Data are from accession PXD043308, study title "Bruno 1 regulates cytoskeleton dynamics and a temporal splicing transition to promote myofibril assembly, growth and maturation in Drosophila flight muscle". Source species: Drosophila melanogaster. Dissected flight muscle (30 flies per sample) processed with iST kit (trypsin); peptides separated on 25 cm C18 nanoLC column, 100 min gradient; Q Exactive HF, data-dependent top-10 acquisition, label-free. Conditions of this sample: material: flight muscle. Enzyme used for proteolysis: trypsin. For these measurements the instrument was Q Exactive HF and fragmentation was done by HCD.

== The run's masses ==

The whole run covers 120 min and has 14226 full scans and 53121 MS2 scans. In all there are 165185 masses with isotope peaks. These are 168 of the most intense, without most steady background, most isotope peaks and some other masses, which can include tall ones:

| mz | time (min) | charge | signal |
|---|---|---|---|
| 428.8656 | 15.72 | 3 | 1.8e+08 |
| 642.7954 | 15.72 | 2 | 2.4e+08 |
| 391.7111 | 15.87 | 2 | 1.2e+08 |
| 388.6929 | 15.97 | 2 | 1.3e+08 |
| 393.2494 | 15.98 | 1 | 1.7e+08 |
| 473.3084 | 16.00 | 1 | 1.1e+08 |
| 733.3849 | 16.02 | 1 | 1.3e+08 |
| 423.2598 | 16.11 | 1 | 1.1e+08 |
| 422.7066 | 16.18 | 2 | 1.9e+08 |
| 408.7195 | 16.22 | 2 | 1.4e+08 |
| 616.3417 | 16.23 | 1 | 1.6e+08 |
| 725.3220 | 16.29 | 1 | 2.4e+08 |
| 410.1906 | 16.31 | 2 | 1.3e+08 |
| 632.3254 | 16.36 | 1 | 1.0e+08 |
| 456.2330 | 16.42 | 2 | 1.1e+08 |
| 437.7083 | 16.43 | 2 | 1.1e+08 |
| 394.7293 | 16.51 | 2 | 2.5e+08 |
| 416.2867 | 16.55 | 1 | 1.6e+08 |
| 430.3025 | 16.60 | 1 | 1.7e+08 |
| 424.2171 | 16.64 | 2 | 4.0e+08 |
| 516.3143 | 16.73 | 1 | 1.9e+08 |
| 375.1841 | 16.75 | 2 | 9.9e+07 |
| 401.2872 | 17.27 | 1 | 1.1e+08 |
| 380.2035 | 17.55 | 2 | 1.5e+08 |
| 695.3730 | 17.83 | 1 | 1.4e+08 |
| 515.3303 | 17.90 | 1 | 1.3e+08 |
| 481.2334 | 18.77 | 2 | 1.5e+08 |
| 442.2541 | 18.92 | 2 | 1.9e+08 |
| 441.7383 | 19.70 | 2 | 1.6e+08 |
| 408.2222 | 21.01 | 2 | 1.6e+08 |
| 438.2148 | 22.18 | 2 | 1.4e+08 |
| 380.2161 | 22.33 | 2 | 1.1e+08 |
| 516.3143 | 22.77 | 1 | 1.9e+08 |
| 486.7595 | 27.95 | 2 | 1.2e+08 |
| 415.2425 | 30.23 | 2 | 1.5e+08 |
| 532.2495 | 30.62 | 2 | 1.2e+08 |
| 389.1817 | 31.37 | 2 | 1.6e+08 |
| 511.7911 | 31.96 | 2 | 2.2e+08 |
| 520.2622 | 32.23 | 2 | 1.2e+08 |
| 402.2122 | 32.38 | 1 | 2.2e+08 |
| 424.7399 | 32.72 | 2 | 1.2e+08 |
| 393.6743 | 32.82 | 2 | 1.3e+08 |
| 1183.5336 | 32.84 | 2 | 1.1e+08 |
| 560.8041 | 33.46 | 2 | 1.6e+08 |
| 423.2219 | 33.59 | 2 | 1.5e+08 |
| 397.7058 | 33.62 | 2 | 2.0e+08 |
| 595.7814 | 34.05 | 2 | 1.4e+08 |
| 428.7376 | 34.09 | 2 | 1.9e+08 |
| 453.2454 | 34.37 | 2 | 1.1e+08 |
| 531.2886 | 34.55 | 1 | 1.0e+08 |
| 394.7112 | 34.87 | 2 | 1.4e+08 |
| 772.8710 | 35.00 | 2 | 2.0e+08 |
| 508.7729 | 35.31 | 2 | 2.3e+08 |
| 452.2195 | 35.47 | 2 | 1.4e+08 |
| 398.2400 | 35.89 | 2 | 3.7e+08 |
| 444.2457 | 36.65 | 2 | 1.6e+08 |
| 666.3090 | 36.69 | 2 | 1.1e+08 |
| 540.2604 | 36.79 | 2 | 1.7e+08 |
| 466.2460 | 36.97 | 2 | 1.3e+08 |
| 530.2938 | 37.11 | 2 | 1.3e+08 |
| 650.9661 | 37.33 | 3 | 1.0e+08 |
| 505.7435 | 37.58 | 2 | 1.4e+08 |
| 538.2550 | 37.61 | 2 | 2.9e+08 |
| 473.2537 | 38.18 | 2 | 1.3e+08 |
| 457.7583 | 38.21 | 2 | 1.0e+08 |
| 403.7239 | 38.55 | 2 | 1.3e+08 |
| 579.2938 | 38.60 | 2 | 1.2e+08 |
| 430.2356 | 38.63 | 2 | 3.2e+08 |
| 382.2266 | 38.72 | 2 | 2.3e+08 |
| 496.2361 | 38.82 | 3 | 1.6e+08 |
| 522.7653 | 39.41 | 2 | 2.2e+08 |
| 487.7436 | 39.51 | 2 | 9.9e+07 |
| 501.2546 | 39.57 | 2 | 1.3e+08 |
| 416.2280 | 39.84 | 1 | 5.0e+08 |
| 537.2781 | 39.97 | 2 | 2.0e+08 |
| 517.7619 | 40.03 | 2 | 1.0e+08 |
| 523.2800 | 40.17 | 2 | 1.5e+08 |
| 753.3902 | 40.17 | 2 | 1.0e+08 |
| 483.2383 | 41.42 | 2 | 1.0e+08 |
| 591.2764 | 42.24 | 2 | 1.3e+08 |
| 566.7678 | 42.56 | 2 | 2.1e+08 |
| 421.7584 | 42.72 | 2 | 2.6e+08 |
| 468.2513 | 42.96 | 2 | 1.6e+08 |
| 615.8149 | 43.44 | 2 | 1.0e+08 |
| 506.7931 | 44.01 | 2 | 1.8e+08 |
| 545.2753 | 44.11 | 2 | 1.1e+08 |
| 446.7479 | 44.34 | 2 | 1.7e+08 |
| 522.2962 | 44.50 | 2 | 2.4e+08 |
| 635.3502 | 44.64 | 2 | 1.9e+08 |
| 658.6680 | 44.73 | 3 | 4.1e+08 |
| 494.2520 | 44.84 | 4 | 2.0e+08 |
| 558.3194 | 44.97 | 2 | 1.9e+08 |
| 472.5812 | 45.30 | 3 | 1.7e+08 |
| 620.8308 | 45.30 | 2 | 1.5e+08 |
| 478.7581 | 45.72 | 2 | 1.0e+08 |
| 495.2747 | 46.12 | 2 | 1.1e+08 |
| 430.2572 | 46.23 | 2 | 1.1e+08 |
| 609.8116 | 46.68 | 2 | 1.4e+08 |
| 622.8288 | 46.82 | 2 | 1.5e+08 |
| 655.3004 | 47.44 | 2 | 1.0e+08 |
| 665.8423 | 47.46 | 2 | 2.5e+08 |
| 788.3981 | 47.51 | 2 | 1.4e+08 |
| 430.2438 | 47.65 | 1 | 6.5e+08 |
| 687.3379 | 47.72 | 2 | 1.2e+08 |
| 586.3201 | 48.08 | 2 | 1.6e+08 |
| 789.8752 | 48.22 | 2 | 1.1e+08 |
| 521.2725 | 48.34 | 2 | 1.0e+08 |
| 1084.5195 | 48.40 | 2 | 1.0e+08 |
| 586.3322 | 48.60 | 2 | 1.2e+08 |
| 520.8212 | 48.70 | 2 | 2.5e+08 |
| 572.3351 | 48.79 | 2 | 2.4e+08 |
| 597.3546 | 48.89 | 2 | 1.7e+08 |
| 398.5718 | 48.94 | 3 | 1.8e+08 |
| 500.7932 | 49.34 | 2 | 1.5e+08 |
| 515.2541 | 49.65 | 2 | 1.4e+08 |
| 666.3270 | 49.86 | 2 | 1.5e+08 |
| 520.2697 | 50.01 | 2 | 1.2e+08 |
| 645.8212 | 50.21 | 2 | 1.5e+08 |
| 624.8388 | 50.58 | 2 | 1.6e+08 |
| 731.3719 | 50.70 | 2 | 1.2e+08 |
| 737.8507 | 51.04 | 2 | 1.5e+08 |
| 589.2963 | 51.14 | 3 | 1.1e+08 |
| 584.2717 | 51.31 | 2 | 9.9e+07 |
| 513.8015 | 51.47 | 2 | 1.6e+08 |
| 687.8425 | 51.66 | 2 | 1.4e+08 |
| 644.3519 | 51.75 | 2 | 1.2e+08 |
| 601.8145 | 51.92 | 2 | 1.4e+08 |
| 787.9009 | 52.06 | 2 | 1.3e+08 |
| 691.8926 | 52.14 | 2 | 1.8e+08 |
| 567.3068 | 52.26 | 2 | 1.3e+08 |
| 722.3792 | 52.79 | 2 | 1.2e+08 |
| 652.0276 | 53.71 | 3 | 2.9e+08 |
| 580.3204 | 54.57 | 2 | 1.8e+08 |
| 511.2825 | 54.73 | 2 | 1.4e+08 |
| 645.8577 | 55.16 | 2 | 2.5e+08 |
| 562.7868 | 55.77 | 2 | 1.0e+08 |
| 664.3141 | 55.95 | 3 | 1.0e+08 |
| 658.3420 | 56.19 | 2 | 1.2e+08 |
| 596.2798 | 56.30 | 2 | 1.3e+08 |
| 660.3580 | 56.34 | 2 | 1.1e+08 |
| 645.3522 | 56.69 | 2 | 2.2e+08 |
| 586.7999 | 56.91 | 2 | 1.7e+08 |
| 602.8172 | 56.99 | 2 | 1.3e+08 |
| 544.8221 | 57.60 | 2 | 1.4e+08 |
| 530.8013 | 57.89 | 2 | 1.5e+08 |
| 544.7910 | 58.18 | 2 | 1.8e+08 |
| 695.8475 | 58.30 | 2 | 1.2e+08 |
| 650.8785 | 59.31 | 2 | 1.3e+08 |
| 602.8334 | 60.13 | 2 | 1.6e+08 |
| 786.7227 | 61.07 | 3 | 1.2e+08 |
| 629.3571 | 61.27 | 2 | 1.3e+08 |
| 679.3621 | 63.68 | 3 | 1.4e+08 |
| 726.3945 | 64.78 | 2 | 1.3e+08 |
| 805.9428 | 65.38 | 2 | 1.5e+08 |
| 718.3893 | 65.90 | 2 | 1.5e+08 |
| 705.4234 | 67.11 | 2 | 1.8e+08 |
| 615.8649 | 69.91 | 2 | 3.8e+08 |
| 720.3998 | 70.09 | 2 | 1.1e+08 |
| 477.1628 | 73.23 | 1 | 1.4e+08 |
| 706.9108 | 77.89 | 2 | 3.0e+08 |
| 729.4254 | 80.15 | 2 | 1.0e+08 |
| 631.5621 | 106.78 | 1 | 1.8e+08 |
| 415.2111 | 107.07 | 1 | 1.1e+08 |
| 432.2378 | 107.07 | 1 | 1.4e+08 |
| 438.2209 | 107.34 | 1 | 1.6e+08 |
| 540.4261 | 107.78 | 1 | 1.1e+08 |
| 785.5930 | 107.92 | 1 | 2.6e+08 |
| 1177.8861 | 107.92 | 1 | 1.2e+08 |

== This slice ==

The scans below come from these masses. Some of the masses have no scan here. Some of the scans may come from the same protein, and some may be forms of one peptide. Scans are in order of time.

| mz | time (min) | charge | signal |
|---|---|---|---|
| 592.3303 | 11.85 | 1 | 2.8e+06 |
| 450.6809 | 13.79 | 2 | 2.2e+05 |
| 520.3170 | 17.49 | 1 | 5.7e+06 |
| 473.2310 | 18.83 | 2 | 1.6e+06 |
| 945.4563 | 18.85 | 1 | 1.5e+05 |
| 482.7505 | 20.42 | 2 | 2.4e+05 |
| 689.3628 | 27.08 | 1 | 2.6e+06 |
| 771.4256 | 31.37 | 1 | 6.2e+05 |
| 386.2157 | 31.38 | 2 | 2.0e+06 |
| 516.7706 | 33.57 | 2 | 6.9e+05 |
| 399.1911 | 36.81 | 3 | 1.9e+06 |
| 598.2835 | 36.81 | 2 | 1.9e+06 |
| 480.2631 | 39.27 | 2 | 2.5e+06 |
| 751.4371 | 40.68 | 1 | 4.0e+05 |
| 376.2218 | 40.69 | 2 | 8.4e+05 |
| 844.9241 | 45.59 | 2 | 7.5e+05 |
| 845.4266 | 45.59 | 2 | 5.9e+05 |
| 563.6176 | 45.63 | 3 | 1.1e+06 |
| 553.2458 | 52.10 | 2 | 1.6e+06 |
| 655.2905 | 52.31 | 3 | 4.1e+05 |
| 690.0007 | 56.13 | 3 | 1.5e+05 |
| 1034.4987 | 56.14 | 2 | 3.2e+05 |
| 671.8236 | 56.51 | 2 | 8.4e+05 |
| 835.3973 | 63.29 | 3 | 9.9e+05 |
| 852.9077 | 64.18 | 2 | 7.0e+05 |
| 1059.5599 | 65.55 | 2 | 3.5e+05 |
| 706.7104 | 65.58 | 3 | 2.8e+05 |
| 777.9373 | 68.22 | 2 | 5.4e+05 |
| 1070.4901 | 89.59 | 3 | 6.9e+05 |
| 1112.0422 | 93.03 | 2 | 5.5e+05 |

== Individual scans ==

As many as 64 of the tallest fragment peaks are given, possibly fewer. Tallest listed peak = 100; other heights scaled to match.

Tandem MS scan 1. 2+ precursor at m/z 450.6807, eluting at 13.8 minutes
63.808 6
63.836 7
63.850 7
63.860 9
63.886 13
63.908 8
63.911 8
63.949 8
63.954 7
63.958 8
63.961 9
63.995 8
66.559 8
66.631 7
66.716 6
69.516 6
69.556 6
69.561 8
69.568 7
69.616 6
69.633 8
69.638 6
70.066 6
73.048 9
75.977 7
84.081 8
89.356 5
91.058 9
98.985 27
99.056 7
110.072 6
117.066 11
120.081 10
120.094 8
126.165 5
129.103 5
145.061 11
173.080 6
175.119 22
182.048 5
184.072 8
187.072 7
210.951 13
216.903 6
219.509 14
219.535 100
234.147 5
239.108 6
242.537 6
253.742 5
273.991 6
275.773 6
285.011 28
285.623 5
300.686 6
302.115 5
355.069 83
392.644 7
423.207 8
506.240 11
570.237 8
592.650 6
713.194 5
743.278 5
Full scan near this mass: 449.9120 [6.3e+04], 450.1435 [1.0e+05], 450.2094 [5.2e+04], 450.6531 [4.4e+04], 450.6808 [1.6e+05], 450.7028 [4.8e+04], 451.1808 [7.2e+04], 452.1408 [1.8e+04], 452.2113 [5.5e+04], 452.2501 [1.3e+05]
Fragment ions: {"y1 +R": 175.119, "y3 +M(ox)T": 423.207, "y4 +M(ox)": 570.237, "y4^2": 285.623, "b2 +GS": 145.061, "y4-CH4SO": 506.240, "b3-H2O": 184.072, "a2": 117.066}
Potential peptides:
- GSGEM(ox)M(ox)TR: 90%

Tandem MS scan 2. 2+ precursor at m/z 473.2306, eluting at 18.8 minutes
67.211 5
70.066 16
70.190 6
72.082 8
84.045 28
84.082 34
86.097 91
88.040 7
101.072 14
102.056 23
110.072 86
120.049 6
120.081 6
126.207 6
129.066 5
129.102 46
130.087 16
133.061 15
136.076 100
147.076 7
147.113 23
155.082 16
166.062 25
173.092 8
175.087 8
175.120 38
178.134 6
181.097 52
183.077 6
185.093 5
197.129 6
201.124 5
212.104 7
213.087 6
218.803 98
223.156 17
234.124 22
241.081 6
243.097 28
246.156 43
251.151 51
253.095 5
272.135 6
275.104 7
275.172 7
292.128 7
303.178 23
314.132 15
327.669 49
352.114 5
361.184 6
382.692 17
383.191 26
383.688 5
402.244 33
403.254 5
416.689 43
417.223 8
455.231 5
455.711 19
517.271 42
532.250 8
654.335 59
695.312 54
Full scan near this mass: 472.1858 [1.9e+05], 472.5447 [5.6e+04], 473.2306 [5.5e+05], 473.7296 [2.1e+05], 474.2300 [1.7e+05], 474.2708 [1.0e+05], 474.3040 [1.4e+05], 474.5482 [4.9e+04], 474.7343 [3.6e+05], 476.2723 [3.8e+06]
Fragment ions: {"y1 +R": 175.120, "y3 +QN": 417.223, "y4 +D": 532.250, "y5 +Y": 695.312, "y6^2 +H": 416.689, "b2 +LH": 251.151, "y2-NH3": 272.135, "a2": 223.156, "Imm-Q-NH3": 84.045, "Imm-L/I": 86.097, "Imm-D": 88.040, "Imm-Q": 101.072, "Imm-H": 110.072, "Imm-Y": 136.076}
Potential peptides:
- LHYDQNR: 98%

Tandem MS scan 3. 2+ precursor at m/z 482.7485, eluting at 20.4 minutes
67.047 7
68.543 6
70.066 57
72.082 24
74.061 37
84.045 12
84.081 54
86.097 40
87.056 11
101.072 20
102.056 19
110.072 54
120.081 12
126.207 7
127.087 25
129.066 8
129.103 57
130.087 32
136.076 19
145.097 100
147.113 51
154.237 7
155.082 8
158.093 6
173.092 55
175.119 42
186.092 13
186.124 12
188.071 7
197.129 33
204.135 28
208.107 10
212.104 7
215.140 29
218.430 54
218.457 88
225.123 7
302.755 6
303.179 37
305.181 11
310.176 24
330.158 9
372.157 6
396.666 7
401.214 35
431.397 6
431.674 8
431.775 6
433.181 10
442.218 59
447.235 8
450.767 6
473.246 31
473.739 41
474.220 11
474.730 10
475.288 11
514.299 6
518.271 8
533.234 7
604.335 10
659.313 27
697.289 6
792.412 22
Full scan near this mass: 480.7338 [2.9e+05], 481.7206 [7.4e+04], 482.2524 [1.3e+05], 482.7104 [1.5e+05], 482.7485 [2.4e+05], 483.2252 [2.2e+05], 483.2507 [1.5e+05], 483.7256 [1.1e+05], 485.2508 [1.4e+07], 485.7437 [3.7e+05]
Fragment ions: {"y1 +K": 147.113, "y3 +AS": 305.181, "y5 +GI": 475.288, "y6 +E": 604.335, "y8 +ST": 792.412, "b2 +TA": 173.092, "y1-H2O": 129.103, "y1-NH3": 130.087, "b2-H2O": 155.082, "a1": 74.061, "a2": 145.097, "Imm-E-H2O": 84.045, "Imm-K-NH3": 84.081, "Imm-L/I": 86.097, "Imm-E": 102.056}
Potential peptides:
- TASTEGIASK: 90%

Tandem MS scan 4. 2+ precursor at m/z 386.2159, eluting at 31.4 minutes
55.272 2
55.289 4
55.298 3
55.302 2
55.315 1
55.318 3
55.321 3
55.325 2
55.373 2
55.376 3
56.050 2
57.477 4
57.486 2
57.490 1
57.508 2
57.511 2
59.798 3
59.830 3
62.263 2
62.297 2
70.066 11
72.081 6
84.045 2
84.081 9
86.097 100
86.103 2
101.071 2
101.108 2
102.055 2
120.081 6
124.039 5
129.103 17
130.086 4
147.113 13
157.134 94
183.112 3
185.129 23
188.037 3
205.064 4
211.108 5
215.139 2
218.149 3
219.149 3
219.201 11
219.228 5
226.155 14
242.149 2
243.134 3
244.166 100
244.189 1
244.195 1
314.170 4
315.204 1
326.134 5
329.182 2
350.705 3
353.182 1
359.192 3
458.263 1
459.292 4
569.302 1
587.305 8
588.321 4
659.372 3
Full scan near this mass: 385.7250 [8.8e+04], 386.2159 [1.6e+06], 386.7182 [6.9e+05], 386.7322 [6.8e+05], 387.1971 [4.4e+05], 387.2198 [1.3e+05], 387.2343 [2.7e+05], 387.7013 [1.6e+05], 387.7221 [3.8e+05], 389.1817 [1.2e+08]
Fragment ions: {"y1 +K": 147.113, "y2 +P": 244.166, "y3 +D": 359.192, "y4 +V": 458.263, "y5 +E": 587.305, "b2 +AI": 185.129, "b3 +E": 314.170, "y1-H2O": 129.103, "y1-NH3": 130.086, "y2-H2O": 226.155, "a2": 157.134, "IE-CO internal": 215.139, "IE internal": 243.134, "Imm-P": 70.066, "Imm-V": 72.081, "Imm-E-H2O": 84.045, "Imm-K-NH3": 84.081, "Imm-L/I": 86.097, "Imm-K": 101.108, "Imm-E": 102.055}
Potential peptides:
- AIEVDPK: 99%

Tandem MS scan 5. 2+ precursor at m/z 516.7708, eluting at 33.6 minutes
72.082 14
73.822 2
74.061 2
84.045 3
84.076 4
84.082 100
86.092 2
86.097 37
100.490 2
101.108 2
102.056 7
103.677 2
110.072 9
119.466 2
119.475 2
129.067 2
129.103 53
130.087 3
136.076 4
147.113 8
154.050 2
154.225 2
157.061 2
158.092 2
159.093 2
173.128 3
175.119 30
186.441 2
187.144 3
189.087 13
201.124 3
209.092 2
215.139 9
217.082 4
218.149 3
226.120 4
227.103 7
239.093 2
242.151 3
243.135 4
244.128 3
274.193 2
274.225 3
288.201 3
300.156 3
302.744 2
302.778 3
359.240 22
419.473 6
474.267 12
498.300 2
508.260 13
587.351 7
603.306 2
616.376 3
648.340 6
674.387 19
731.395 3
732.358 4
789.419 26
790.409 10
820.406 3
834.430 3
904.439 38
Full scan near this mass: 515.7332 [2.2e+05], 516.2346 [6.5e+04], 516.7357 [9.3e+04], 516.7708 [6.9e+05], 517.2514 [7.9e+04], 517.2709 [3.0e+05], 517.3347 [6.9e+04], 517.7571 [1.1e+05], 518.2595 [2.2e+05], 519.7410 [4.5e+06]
Fragment ions: {"y1 +R": 175.119, "y2 +I": 288.201, "y3 +A": 359.240, "y4 +D": 474.267, "y5 +I": 587.351, "y6 +S": 674.387, "y8 +DD": 904.439, "b2 +KD": 244.128, "y1-NH3": 158.092, "b2-H2O": 226.120, "b2-NH3": 227.103, "a1": 101.108, "precursor-NH3^2": 508.260, "SI-CO internal": 173.128, "SI internal": 201.124, "IDA internal": 300.156, "Imm-K-NH3": 84.082, "Imm-L/I": 86.097}
Potential peptides:
- KDDSIDAIR: 99%

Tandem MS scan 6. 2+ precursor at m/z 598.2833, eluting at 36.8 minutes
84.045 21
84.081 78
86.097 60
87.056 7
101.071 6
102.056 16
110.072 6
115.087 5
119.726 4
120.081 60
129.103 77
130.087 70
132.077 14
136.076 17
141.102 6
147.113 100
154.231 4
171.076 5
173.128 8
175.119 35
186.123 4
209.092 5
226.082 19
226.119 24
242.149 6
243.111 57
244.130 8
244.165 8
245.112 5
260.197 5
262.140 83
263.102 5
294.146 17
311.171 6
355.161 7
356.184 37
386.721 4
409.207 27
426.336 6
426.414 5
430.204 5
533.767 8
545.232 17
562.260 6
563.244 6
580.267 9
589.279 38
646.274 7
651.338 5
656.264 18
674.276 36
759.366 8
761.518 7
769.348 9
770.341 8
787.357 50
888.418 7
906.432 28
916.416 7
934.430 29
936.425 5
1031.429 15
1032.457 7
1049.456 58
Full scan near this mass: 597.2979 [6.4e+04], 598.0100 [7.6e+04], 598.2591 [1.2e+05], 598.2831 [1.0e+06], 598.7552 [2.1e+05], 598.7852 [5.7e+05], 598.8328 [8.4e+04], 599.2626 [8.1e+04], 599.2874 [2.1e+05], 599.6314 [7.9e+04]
Fragment ions: {"y1 +K": 147.113, "y2 +D": 262.140, "y3 +F": 409.207, "y5 +EL": 651.338, "y9^2": 533.767, "b4": 430.204, "b5 +D": 545.232, "b6 +E": 674.276, "b7 +L": 787.357, "b8 +F": 934.430, "b9 +D": 1049.456, "y1-H2O": 129.103, "y1-NH3": 130.087, "y2-H2O": 244.130, "y2-NH3": 245.112, "b6-H2O": 656.264, "b7-H2O": 769.348, "b7-NH3": 770.341, "b8-H2O": 916.416, "a1": 102.056, "a7": 759.366, "a8": 906.432, "precursor-H2O^2": 589.279, "FD internal": 263.102, "Imm-E-H2O": 84.045, "Imm-K-NH3": 84.081, "Imm-L/I": 86.097, "Imm-F": 120.081}
Potential peptides:
- ESGRDELFDK: 99%

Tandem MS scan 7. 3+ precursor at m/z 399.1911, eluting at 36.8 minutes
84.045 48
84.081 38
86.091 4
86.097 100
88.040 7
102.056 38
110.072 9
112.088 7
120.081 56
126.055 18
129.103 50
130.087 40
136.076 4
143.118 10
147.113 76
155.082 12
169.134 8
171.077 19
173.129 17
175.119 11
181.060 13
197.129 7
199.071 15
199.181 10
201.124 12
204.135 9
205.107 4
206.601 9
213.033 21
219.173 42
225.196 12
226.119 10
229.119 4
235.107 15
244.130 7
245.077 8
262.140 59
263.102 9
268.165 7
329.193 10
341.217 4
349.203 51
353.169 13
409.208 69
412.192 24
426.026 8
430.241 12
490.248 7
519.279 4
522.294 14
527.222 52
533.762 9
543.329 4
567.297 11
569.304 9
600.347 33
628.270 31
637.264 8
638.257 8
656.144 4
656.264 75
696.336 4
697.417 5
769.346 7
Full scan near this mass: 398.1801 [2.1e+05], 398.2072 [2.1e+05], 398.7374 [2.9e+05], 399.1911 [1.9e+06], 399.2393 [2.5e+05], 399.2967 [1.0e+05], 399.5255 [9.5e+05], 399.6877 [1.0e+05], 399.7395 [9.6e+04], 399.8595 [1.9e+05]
Same neutral mass as scan 6, at another charge and at about the same time. Shared peaks include that scan's y1, y2, y3 and y9^2.
Fragment ions: {"y1 +K": 147.113, "y2 +D": 262.140, "y3 +F": 409.208, "y3^2": 205.107, "y4 +L": 522.294, "y8^2": 490.248, "y9^2 +S": 533.762, "y1-H2O": 129.103, "y1-NH3": 130.087, "y2-H2O": 244.130, "b2-H2O": 199.071, "b4-H2O": 412.192, "b4-H2O^2": 206.601, "b5-H2O": 527.222, "b6-H2O": 656.264, "b7-H2O": 769.346, "a1": 102.056, "FD-CO internal": 235.107, "DE internal": 245.077, "FD internal": 263.102, "Imm-E-H2O": 84.045, "Imm-K-NH3": 84.081, "Imm-L/I": 86.097, "Imm-D": 88.040, "Imm-R-NH3": 112.088, "Imm-F": 120.081}
Potential peptides:
- ESGRDELFDK: 99%

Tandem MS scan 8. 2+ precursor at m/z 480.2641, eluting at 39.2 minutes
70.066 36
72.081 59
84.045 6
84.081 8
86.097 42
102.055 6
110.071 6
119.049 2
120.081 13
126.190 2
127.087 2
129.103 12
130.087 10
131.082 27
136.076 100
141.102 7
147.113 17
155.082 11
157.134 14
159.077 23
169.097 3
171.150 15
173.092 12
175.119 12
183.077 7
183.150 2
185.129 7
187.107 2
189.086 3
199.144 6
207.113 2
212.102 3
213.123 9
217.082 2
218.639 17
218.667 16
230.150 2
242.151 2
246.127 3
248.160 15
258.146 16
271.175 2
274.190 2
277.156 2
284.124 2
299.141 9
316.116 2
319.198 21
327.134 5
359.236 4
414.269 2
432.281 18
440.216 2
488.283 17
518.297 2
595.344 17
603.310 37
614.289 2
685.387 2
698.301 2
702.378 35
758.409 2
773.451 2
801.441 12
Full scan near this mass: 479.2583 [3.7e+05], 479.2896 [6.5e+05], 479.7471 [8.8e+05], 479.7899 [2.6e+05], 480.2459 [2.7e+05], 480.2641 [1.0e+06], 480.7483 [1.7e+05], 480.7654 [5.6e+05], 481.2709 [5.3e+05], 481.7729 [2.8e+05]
Fragment ions: {"y1 +R": 175.119, "y3 +AI": 359.236, "y4 +E": 488.283, "y5 +D": 603.310, "y6 +V": 702.378, "y7 +V": 801.441, "b2 +SA": 159.077, "b3 +V": 258.146, "y2-NH3": 271.175, "a2": 131.082, "a3": 230.150, "DEA internal": 316.116, "Imm-V": 72.081, "Imm-E-H2O": 84.045, "Imm-L/I": 86.097, "Imm-E": 102.055}
Potential peptides:
- SAVVDEAIR: 99%
Looks chimeric with: EAYYIATK (2+), giving y1 147.113, y2 248.160, y3 319.198, y4 432.281, y5 595.344, y6 758.409

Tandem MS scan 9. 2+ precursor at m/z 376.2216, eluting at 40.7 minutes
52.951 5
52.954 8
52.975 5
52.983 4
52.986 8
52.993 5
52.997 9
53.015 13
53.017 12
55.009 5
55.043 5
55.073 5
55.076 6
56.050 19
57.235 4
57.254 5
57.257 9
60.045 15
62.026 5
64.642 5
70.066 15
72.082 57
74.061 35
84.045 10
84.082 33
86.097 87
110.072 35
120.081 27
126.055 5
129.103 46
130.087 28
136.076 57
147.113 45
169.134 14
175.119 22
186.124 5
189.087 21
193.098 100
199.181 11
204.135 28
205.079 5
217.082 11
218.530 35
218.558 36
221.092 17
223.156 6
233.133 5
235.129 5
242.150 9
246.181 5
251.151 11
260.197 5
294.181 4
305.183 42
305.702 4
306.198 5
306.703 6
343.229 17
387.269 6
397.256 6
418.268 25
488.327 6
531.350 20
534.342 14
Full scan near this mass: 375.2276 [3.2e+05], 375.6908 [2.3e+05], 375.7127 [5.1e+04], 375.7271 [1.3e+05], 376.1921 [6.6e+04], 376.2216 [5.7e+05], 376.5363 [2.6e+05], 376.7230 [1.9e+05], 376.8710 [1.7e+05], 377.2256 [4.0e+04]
Fragment ions: {"y1 +K": 147.113, "y2 +G": 204.135, "y3 +T": 305.183, "y4 +L": 418.268, "y5 +L": 531.350, "b2 +GY": 221.092, "y1-H2O": 129.103, "y1-NH3": 130.087, "y2-H2O": 186.124, "a2": 193.098, "Imm-T": 74.061, "Imm-K-NH3": 84.082, "Imm-L/I": 86.097, "Imm-Y": 136.076}
Potential peptides:
- GYLLTGK: 99%

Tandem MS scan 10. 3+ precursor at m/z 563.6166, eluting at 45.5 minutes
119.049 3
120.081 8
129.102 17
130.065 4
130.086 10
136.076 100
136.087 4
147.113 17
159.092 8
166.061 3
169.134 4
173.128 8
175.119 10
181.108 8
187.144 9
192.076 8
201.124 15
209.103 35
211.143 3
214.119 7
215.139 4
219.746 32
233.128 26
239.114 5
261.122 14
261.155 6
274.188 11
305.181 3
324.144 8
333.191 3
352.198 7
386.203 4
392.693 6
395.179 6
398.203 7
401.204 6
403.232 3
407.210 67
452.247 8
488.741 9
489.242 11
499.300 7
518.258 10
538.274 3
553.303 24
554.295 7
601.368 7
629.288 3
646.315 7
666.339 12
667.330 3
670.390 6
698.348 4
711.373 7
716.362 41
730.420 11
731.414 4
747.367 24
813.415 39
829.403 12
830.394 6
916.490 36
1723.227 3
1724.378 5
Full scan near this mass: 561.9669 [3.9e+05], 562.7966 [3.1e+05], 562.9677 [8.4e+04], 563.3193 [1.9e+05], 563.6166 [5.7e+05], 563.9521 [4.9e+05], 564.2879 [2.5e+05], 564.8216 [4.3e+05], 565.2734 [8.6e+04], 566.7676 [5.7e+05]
Fragment ions: {"y1 +K": 147.113, "y3 +QQ": 403.232, "y4 +D": 518.258, "y5 +Q": 646.315, "y6 +T": 747.367, "b2 +IT": 215.139, "b3 +H": 352.198, "b4 +W": 538.274, "b5 +Q": 666.339, "b6 +Y": 829.403, "y1-H2O": 129.102, "y1-NH3": 130.086, "y3-NH3": 386.203, "y5-NH3": 629.288, "a2": 187.144, "Imm-Y": 136.076, "Imm-W": 159.092}
Potential peptides:
- ITHWQYLTQDQQK: 99%

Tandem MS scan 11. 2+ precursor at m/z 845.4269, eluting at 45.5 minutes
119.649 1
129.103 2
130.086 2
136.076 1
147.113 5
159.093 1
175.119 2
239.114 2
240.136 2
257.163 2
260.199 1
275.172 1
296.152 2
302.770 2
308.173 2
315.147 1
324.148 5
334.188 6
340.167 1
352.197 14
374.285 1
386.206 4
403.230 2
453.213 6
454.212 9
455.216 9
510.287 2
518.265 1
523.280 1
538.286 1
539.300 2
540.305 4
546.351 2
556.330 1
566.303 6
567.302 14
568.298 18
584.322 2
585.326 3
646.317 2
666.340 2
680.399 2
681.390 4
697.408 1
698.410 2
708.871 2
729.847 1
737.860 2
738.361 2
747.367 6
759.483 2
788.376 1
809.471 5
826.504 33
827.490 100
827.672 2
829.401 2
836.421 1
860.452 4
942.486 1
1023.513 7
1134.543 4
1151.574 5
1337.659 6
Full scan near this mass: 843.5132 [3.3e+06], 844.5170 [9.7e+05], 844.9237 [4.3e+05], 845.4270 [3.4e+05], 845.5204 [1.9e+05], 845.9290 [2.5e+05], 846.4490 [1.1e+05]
Fragment ions: {"y1 +K": 147.113, "y2 +Q": 275.172, "y3 +Q": 403.230, "y4 +D": 518.265, "y5 +Q": 646.317, "y6 +T": 747.367, "y7 +L": 860.452, "y8 +Y": 1023.513, "y9 +Q": 1151.574, "y10 +W": 1337.659, "y11^2 +H": 737.860, "y12^2 +T": 788.376, "b3 +ITH": 352.197, "b4 +W": 538.286, "b5 +Q": 666.340, "b6 +Y": 829.401, "b7 +L": 942.486, "y1-H2O": 129.103, "y1-NH3": 130.086, "y2-H2O": 257.163, "y3-NH3": 386.206, "y9-NH3": 1134.543, "b3-H2O": 334.188, "a4": 510.287, "precursor-NH3^2": 836.421, "Imm-Y": 136.076, "Imm-W": 159.093, "y11^2 iso1": 738.361}
Potential peptides:
- ITHWQYLTQDQQK as its M+1 isotope: 99%

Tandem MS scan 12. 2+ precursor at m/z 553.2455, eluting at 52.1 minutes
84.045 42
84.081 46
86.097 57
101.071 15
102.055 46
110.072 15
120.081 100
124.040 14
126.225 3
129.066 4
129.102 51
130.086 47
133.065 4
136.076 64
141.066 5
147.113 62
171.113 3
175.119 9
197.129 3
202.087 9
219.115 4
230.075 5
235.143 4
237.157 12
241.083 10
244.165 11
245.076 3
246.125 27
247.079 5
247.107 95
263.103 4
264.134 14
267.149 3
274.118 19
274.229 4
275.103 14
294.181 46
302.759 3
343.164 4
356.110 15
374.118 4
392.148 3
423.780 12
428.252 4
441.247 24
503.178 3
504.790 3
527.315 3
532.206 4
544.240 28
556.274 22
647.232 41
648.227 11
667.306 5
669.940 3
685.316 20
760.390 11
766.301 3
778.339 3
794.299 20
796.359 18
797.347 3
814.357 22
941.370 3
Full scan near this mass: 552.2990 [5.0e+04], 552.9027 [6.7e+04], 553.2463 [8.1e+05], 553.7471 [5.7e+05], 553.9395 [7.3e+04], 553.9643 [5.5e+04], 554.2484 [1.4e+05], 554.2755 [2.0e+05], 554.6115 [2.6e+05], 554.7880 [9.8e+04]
Fragment ions: {"y1 +K": 147.113, "y2 +F": 294.181, "y3 +F": 441.247, "y4 +D": 556.274, "y5 +E": 685.316, "y5^2": 343.164, "y6 +E": 814.357, "y1-H2O": 129.102, "y1-NH3": 130.086, "y5-H2O": 667.306, "b2-H2O": 274.118, "b2-NH3": 275.103, "b4-H2O": 532.206, "b5-H2O": 647.232, "b6-H2O": 794.299, "b7-H2O": 941.370, "a1": 101.071, "a2": 264.134, "precursor-H2O^2": 544.240, "ED internal": 245.076, "DF internal": 263.103, "EED-H2O internal": 356.110, "EED internal": 374.118, "Imm-E-H2O": 84.045, "Imm-K-NH3": 84.081, "Imm-E": 102.055, "Imm-F": 120.081, "Imm-Y": 136.076}
Potential peptides:
- QYEEDFFK: 99%

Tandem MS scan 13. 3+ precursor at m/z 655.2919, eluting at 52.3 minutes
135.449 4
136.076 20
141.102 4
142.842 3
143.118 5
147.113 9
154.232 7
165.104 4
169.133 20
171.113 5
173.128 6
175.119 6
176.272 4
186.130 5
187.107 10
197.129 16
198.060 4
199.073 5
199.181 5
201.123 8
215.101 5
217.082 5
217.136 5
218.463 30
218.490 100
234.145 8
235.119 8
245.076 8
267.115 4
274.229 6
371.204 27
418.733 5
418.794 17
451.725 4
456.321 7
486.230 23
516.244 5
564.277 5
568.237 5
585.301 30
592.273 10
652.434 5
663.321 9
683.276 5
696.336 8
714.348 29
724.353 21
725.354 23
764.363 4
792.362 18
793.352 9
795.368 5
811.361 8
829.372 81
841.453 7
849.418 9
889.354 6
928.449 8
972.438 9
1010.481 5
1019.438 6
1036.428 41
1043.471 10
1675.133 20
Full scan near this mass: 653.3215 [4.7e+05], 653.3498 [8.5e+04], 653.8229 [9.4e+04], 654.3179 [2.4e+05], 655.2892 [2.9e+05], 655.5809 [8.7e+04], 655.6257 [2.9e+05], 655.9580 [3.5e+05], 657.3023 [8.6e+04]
Fragment ions: {"y1 +K": 147.113, "y2 +S": 234.145, "y3 +H": 371.204, "y4 +D": 486.230, "y5 +V": 585.301, "y6 +E": 714.348, "y7 +D": 829.372, "y8 +V": 928.449, "y9 +D": 1043.471, "b5": 592.273, "b6 +A": 663.321, "b7 +E": 792.362, "b9 +ED": 1036.428, "y6-H2O": 696.336, "y7-H2O": 811.361, "b9-CH4SO": 972.438, "a2": 217.136, "a7": 764.363, "DV-CO internal": 187.107, "DV internal": 215.101, "ED-CO internal": 217.082, "ED internal": 245.076}
Potential peptides:
- FPSM(ox)LAEEDVDEVDHSK: 99%

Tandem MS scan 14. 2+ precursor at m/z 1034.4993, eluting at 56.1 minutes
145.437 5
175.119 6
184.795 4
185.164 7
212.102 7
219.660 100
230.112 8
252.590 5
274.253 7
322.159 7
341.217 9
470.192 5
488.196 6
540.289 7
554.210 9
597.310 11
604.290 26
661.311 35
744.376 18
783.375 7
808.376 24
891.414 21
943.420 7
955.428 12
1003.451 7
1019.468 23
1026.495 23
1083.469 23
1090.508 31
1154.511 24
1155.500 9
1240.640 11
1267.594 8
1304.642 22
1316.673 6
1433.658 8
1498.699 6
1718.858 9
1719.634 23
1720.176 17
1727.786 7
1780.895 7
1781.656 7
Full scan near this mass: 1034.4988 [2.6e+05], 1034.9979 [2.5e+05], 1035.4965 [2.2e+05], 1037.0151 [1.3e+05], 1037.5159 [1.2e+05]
Fragment ions: {"y1 +R": 175.119, "y2 +M(ox)": 322.159, "y5 +PGQ": 604.290, "y6 +G": 661.311, "y7 +F": 808.376, "y8 +M(ox)": 955.428, "y9 +Q": 1083.469, "y10 +A": 1154.511, "y11 +L": 1267.594, "y15": 1727.786, "b3 +LVQ": 341.217, "y5-CH4SO": 540.289, "y6-CH4SO": 597.310, "y7-CH4SO": 744.376, "y8-CH4SO": 891.414, "y10-CH4SO": 1090.508, "y12-CH4SO": 1304.642, "b7-H2O": 783.375, "a2": 185.164, "GPG internal": 212.102}
Potential peptides:
- LVQTEETLAQM(ox)FGPGQM(ox)R: 99%

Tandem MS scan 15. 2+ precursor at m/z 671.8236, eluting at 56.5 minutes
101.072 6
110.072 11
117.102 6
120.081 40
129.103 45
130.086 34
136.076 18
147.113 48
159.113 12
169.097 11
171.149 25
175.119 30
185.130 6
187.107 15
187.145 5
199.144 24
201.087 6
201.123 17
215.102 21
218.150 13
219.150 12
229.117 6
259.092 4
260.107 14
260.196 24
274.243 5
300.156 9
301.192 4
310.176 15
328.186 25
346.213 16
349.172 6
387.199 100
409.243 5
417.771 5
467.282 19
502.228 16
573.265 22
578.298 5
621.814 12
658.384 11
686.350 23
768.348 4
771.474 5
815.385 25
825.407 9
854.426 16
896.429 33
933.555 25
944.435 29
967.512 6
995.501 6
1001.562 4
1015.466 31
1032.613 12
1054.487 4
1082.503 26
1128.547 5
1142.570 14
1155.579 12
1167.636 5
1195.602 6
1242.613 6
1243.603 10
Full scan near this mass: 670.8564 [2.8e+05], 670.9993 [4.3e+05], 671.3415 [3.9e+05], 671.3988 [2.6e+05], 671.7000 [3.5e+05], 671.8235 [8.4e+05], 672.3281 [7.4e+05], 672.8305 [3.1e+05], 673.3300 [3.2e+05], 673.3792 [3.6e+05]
Fragment ions: {"y1 +R": 175.119, "y3 +PD": 387.199, "y4 +D": 502.228, "y5 +A": 573.265, "y6 +L": 686.350, "y7 +E": 815.385, "y8 +E": 944.435, "y9 +A": 1015.466, "y10 +L": 1128.547, "y11 +D": 1243.603, "b2 +VD": 215.102, "b3 +L": 328.186, "b3-H2O": 310.176, "a2": 187.107, "DLA internal": 300.156}
Potential peptides:
- VDLAEELADPDR: 90%

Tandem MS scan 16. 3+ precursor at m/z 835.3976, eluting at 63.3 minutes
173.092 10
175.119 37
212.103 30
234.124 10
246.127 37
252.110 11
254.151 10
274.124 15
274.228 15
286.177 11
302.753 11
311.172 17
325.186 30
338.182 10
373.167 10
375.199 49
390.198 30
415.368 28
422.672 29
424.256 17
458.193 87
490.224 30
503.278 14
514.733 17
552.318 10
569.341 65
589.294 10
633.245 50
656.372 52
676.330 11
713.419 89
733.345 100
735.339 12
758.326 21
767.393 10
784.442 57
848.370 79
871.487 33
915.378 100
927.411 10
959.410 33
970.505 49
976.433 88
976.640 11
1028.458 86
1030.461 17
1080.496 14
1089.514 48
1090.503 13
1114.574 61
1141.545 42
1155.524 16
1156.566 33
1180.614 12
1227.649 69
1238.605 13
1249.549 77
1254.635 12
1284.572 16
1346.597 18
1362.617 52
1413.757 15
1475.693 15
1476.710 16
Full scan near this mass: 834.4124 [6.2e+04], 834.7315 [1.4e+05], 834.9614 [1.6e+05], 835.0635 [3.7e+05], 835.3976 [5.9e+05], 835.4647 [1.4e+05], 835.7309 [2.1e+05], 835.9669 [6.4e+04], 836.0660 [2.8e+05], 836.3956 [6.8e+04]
Fragment ions: {"y1 +R": 175.119, "y3 +AE": 375.199, "y4 +D": 490.224, "y5 +V": 589.294, "y6 +S": 676.330, "y7 +G": 733.345, "y8 +D": 848.370, "y9 +Q": 976.433, "y10 +I": 1089.514, "y11 +C(cam)": 1249.549, "y12 +L": 1362.617, "y13 +I": 1475.693, "b5": 633.245, "b7^2 +PN": 422.672, "b8 +A": 915.378, "b8^2": 458.193, "b9 +I": 1028.458, "b9^2": 514.733, "b10 +I": 1141.545, "b11 +L": 1254.635, "y9-NH3": 959.410, "NP internal": 212.103, "LC(cam)-CO internal": 246.127, "LC(cam) internal": 274.124}
Potential peptides:
- HYMSNPNAIILC(cam)IQDGSVDAER as its M+1 isotope: 99%

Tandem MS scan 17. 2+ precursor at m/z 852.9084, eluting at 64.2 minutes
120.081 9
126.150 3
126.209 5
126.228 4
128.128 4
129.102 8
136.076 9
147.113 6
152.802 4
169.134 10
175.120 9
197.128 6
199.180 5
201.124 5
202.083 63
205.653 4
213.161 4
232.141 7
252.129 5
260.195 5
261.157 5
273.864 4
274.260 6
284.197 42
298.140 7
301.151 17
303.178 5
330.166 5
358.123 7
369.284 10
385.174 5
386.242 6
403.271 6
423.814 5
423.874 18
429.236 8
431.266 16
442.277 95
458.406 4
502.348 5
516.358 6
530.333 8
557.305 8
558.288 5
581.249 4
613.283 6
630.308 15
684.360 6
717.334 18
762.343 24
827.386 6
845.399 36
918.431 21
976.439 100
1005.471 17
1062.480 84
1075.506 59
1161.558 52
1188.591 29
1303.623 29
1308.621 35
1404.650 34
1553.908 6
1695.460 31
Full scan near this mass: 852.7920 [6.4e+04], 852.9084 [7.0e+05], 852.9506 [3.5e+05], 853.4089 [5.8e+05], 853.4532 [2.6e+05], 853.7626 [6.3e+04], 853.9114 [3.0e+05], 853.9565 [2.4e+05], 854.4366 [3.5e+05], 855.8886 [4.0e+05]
Fragment ions: {"y1 +R": 175.120, "y2 +G": 232.141, "y4 +PL": 442.277, "y5 +D": 557.305, "y6 +C(cam)": 717.334, "y7 +Q": 845.399, "y8 +M": 976.439, "y9 +V": 1075.506, "y10 +L": 1188.591, "y11 +D": 1303.623, "y12 +T": 1404.650, "b2 +SN": 202.083, "b3 +V": 301.151, "b6 +TDL": 630.308, "y7-H2O": 827.386, "b4-NH3": 385.174, "b6-NH3": 613.283, "VT internal": 201.124, "LV internal": 213.161, "TDL internal": 330.166, "VTDL internal": 429.236}
Potential peptides:
- SNVTDLVMQC(cam)DPLGR: 99%
Looks chimeric with: LGLLFVGSGVSGGEEGAR (2+), giving b3 284.197, y3 303.178, y8 762.343, y10 918.431, y12 1062.480, y13 1161.558, y14 1308.621

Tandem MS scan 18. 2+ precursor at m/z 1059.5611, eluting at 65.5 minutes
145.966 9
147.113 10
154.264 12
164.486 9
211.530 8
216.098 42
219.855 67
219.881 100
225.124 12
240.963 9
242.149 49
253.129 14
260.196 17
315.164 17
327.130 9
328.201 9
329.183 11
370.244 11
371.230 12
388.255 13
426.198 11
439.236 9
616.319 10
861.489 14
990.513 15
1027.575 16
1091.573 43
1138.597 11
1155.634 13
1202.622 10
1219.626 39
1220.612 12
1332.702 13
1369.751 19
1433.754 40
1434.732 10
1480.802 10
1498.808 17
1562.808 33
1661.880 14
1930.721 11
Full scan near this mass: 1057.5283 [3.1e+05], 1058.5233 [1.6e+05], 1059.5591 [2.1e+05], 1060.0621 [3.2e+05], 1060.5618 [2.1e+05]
Fragment ions: {"y1 +K": 147.113, "y2 +I": 260.196, "y3 +Q": 388.255, "y7": 861.489, "y8 +E": 990.513, "y9 +T": 1091.573, "y10 +Q": 1219.626, "y11 +L": 1332.702, "y12 +T": 1433.754, "y13 +E": 1562.808, "y14 +V": 1661.880, "b2 +LQ": 242.149, "b3 +S": 329.183, "y3-H2O": 370.244, "y3-NH3": 371.230, "y9-CH4SO": 1027.575, "y10-CH4SO": 1155.634, "y10-NH3": 1202.622, "y13-CH4SO": 1498.808, "b2-NH3": 225.124, "b4-H2O": 439.236, "QS internal": 216.098, "SQV internal": 315.164}
Potential peptides:
- LQSQVETLQTEIM(ox)NVQIK: 99%

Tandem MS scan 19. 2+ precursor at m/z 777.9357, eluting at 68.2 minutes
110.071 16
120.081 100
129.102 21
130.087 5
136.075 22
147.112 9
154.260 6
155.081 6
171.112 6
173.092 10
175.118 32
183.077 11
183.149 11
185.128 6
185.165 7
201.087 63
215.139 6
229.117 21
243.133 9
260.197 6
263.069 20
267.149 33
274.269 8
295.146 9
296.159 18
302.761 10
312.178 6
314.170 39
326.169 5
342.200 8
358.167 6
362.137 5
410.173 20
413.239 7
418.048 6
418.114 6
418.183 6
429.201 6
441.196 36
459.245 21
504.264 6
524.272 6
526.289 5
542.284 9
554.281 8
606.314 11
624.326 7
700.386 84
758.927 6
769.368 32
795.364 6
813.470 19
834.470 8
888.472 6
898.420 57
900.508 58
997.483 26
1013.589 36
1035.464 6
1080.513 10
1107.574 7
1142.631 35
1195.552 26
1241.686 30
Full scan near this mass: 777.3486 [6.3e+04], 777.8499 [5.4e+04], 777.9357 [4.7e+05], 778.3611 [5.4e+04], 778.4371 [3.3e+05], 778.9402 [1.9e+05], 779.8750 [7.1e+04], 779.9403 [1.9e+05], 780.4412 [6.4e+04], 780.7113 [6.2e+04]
Fragment ions: {"y1 +K": 147.112, "y2 +I": 260.197, "y4 +ED": 504.264, "y6 +PV": 700.386, "y7 +L": 813.470, "y8 +S": 900.508, "y9 +I": 1013.589, "y10 +E": 1142.631, "y11 +V": 1241.686, "b2 +EA": 201.087, "b3 +I": 314.170, "b4 +V": 413.239, "b5 +E": 542.284, "y1-H2O": 129.102, "y1-NH3": 130.087, "b2-H2O": 183.077, "b3-H2O": 296.159, "b5-H2O": 524.272, "a2": 173.092, "PVE internal": 326.169, "IVE internal": 342.200, "PVED internal": 441.196, "PVEDI internal": 554.281}
Potential peptides:
- EAIVEISLPVEDIK: 99%
Looks chimeric with: FFDM(ox)VEYFFHR (2+), giving y1 175.118, b2 295.146, y2 312.178, b3 410.173, y3 459.245, y4 606.314, y6 898.420, y7 997.483

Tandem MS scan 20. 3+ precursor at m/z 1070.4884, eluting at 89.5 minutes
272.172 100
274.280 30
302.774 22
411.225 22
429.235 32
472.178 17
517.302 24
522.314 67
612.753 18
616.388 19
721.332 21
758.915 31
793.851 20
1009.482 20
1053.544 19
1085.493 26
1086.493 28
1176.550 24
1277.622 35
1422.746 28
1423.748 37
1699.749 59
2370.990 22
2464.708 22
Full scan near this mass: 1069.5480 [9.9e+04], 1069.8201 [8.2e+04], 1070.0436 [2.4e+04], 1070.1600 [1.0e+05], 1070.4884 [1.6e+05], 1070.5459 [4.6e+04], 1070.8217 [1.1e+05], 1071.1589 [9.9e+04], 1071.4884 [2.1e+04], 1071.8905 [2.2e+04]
Fragment ions: {"y2 +PR": 272.172, "y4 +HL": 522.314, "y10": 1176.550, "y15": 1699.749, "y19^2": 1085.493, "b4": 429.235, "b4-H2O": 411.225}
Potential peptides:
- SLIDMYSEVLDELSGYDTGYTM(ox)ADHLPR as its M+2 isotope: 60%

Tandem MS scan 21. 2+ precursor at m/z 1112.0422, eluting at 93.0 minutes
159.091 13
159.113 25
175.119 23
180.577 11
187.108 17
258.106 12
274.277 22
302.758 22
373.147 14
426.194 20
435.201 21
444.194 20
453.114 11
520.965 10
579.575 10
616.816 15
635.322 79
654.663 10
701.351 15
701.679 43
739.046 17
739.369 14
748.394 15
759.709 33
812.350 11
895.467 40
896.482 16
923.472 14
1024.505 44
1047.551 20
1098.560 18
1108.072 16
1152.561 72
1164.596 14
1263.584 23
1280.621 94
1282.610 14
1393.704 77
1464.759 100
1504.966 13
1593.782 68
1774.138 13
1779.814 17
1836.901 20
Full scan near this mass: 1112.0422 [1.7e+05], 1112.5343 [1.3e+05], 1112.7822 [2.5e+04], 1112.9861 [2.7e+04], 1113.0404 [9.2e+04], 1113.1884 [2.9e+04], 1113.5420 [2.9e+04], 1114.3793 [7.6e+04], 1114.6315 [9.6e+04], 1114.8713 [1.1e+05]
Fragment ions: {"y1 +R": 175.119, "y3 +ME": 435.201, "y5 +SL": 635.322, "y6 +I": 748.394, "y7 +F": 895.467, "y8 +E": 1024.505, "y9 +Q": 1152.561, "y10 +Q": 1280.621, "y11 +L": 1393.704, "y12 +A": 1464.759, "y13 +E": 1593.782, "y15 +GW": 1836.901, "b2 +SV": 187.108, "y10-NH3": 1263.584, "b5-H2O": 426.194, "b8-H2O": 812.350, "a2": 159.113, "QE internal": 258.106, "GWE internal": 373.147, "Imm-W": 159.091}
Potential peptides:
- SVEAGWEALQQEFISLMER: 99%

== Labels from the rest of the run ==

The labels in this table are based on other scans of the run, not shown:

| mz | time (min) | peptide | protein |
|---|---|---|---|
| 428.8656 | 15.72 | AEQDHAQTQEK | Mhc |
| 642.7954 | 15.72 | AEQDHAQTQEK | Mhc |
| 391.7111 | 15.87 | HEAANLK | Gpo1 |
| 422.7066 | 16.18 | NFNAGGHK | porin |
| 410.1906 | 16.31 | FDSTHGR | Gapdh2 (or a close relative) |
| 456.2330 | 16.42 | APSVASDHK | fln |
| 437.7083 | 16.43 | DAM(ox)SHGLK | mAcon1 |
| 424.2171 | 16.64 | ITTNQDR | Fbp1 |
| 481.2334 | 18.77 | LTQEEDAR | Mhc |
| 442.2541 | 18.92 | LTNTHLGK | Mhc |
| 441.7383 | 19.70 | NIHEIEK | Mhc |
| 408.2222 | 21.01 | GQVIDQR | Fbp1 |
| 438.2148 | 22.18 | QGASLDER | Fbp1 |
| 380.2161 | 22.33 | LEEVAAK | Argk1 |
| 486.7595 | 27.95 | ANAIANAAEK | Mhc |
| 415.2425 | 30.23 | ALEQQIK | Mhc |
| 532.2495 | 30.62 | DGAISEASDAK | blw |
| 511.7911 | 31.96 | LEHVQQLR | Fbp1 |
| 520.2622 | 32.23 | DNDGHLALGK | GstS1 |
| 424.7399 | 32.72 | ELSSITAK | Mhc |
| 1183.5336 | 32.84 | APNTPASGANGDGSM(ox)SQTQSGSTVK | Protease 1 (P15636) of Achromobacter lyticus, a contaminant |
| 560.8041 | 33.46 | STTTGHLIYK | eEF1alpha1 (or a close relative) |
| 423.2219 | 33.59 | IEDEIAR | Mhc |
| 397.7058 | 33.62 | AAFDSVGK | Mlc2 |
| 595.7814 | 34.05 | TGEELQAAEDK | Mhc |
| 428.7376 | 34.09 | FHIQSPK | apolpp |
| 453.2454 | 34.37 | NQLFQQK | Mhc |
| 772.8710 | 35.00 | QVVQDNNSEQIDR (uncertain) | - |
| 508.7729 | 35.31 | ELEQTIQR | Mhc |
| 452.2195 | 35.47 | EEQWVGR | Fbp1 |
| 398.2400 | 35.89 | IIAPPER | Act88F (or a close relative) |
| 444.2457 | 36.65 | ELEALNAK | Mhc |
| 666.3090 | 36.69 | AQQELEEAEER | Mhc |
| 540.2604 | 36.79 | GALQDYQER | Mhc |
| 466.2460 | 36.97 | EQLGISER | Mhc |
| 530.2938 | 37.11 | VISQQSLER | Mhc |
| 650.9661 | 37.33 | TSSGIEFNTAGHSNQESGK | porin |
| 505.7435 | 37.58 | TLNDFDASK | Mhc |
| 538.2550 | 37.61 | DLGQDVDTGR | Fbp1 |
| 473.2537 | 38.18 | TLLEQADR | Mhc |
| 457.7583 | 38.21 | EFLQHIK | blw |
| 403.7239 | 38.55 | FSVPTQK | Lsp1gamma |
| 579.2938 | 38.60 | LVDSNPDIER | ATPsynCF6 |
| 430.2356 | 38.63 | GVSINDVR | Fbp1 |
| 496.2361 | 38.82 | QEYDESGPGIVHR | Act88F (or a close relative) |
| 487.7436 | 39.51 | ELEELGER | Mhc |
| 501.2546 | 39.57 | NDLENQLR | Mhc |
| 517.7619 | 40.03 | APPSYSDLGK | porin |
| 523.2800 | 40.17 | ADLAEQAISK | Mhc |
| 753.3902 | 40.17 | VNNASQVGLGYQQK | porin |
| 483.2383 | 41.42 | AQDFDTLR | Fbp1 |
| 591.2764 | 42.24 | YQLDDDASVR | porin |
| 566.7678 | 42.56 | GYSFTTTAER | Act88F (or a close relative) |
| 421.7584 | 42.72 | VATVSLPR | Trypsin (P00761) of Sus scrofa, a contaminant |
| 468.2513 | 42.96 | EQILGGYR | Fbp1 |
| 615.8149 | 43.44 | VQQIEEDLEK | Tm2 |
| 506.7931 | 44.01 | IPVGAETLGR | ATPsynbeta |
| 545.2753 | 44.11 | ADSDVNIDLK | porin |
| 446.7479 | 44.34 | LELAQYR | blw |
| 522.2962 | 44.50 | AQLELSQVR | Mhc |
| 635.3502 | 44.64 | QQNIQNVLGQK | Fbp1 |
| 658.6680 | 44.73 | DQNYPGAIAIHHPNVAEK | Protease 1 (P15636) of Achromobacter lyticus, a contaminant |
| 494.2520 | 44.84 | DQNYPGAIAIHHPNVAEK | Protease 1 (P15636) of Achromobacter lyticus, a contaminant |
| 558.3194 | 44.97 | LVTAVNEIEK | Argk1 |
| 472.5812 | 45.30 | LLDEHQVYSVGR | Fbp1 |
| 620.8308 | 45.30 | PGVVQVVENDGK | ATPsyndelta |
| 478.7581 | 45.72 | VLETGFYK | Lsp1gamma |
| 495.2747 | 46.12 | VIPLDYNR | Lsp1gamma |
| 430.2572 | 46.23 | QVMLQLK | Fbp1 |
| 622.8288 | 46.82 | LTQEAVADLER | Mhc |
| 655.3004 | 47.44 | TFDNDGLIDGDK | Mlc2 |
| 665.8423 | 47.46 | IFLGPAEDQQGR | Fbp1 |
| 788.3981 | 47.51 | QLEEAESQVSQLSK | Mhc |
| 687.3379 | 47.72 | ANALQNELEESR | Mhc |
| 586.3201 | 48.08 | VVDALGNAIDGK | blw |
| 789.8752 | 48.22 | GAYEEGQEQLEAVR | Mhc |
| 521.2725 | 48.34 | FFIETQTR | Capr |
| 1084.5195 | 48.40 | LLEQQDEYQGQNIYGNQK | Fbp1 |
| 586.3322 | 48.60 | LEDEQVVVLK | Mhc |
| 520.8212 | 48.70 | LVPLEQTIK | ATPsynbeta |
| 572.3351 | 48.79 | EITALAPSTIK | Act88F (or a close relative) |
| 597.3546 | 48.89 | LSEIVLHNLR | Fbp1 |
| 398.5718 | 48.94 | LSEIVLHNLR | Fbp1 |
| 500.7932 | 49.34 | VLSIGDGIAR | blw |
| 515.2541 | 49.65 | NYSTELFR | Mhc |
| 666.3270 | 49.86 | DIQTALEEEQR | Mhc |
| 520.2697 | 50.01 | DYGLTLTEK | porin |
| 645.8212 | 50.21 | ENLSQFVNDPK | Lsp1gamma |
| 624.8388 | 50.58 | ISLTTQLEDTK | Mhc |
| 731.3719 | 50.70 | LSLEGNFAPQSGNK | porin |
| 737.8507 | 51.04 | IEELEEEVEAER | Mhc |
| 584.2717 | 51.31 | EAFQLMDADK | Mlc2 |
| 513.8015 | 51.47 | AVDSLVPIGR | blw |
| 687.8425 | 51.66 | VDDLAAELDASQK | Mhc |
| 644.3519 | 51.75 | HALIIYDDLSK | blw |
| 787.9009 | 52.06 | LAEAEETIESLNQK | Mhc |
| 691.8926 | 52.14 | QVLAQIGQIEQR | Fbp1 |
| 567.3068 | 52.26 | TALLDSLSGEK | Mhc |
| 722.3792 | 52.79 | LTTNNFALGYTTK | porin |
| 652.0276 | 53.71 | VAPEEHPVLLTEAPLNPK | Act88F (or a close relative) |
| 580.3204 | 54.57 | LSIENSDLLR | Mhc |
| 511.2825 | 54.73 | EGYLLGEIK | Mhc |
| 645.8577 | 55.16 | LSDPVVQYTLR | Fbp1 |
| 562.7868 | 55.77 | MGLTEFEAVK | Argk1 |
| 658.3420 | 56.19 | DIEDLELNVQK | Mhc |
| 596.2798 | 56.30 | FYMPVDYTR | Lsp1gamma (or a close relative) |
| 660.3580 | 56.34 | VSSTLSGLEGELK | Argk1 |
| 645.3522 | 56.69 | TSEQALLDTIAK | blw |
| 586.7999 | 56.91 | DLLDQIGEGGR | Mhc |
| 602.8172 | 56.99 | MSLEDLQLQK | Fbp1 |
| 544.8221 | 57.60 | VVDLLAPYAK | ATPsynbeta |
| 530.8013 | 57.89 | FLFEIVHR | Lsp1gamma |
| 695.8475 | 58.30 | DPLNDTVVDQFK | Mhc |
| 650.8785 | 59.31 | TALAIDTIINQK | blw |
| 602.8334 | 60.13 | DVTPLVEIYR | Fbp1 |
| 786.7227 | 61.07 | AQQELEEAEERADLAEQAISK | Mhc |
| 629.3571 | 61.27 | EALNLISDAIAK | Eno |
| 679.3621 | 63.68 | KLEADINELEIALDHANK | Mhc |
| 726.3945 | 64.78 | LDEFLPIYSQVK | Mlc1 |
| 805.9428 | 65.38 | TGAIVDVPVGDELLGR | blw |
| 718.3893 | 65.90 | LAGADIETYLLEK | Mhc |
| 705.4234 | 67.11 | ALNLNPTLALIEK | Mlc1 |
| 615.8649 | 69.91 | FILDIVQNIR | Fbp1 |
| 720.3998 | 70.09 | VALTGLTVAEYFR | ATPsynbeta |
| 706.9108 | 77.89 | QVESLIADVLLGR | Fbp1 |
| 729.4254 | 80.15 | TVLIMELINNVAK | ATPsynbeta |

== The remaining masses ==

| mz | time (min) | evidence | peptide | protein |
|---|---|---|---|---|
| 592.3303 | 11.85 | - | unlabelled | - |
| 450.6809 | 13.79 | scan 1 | GSGEM(ox)M(ox)TR | Opa1 |
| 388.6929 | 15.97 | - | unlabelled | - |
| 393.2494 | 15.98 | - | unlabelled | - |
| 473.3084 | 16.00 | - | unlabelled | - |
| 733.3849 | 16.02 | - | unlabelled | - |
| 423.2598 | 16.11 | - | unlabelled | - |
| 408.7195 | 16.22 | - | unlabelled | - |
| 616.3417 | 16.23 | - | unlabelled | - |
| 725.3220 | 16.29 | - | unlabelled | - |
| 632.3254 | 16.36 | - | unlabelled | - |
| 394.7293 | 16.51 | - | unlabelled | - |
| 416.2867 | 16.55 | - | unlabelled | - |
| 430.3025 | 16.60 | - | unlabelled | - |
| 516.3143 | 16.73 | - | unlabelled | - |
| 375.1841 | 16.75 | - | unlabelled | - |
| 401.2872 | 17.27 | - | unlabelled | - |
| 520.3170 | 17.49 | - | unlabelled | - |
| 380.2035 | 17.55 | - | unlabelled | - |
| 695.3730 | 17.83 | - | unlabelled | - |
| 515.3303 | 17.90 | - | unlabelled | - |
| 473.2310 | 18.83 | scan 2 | LHYDQNR | Mical |
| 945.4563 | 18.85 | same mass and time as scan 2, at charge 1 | LHYDQNR | Mical |
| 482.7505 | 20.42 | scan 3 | TASTEGIASK | Mical |
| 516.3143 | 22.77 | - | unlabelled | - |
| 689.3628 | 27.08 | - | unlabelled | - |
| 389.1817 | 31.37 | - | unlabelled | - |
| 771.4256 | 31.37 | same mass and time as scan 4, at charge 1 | AIEVDPK | Opa1 |
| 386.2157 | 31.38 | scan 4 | AIEVDPK | Opa1 |
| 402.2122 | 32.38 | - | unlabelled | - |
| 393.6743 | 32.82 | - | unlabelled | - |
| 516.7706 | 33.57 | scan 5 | KDDSIDAIR | Opa1 |
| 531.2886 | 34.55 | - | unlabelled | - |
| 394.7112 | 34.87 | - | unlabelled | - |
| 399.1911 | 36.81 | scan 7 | ESGRDELFDK | Opa1 |
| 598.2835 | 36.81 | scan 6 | ESGRDELFDK | Opa1 |
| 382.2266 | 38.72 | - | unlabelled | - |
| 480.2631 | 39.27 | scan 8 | SAVVDEAIR | Opa1 |
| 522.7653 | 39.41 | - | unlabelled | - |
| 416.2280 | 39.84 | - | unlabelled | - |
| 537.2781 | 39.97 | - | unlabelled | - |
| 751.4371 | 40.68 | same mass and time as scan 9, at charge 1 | GYLLTGK | Opa1 |
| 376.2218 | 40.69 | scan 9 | GYLLTGK | Opa1 |
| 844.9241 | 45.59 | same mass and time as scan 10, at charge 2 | ITHWQYLTQDQQK | Opa1 |
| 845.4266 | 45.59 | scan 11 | ITHWQYLTQDQQK as its M+1 isotope | Opa1 |
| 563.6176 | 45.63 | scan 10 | ITHWQYLTQDQQK | Opa1 |
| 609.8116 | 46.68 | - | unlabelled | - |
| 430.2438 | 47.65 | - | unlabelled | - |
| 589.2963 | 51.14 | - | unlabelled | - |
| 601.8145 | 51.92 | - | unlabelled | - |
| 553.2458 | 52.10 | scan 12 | QYEEDFFK | Opa1 |
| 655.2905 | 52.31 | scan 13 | FPSM(ox)LAEEDVDEVDHSK | Mical |
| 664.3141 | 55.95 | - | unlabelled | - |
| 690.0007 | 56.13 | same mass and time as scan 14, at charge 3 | LVQTEETLAQM(ox)FGPGQM(ox)R | Opa1 |
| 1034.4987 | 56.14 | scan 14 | LVQTEETLAQM(ox)FGPGQM(ox)R | Opa1 |
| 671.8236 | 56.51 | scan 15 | VDLAEELADPDR | Opa1 |
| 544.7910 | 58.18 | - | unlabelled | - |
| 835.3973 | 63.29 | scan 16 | HYMSNPNAIILC(cam)IQDGSVDAER as its M+1 isotope | Opa1 |
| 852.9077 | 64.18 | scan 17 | SNVTDLVMQC(cam)DPLGR | Opa1 |
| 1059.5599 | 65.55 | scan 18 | LQSQVETLQTEIM(ox)NVQIK | Opa1 |
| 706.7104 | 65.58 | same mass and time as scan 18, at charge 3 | LQSQVETLQTEIM(ox)NVQIK | Opa1 |
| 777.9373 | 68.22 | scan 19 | EAIVEISLPVEDIK | Mical |
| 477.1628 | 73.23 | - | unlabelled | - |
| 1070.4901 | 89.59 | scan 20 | SLIDMYSEVLDELSGYDTGYTM(ox)ADHLPR as its M+2 isotope (uncertain) | Opa1, if the peptide is right |
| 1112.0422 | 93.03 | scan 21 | SVEAGWEALQQEFISLMER | Opa1 |
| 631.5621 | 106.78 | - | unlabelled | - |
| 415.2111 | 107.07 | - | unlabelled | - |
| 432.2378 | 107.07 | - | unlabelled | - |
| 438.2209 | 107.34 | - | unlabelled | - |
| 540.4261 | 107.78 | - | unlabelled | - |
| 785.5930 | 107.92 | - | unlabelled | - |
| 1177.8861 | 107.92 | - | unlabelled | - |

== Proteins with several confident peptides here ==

- Scans 1, 4, 5, 6, 7, 8, 9, 10, 11, 12, 14, 15, 16, 17, 18 and 21: 14 peptides of Dynamin-like GTPase OPA1, mitochondrial (Opa1, A1Z9N0). These scans cover residues 151-157, 221-238, 328-335, 435-471, 480-491, 518-534, 598-607, 680-698, 714-722, 768-785, 787-799 and 937-943 of its 972 residues. Scan 20 may belong here too.
- Scans 2, 3, 13 and 19: 4 peptides of [F-actin]-monooxygenase Mical (Mical, Q86BA1). These scans cover residues 2132-2145, 2411-2427, 3172-3181 and 4256-4262 of its 4723 residues.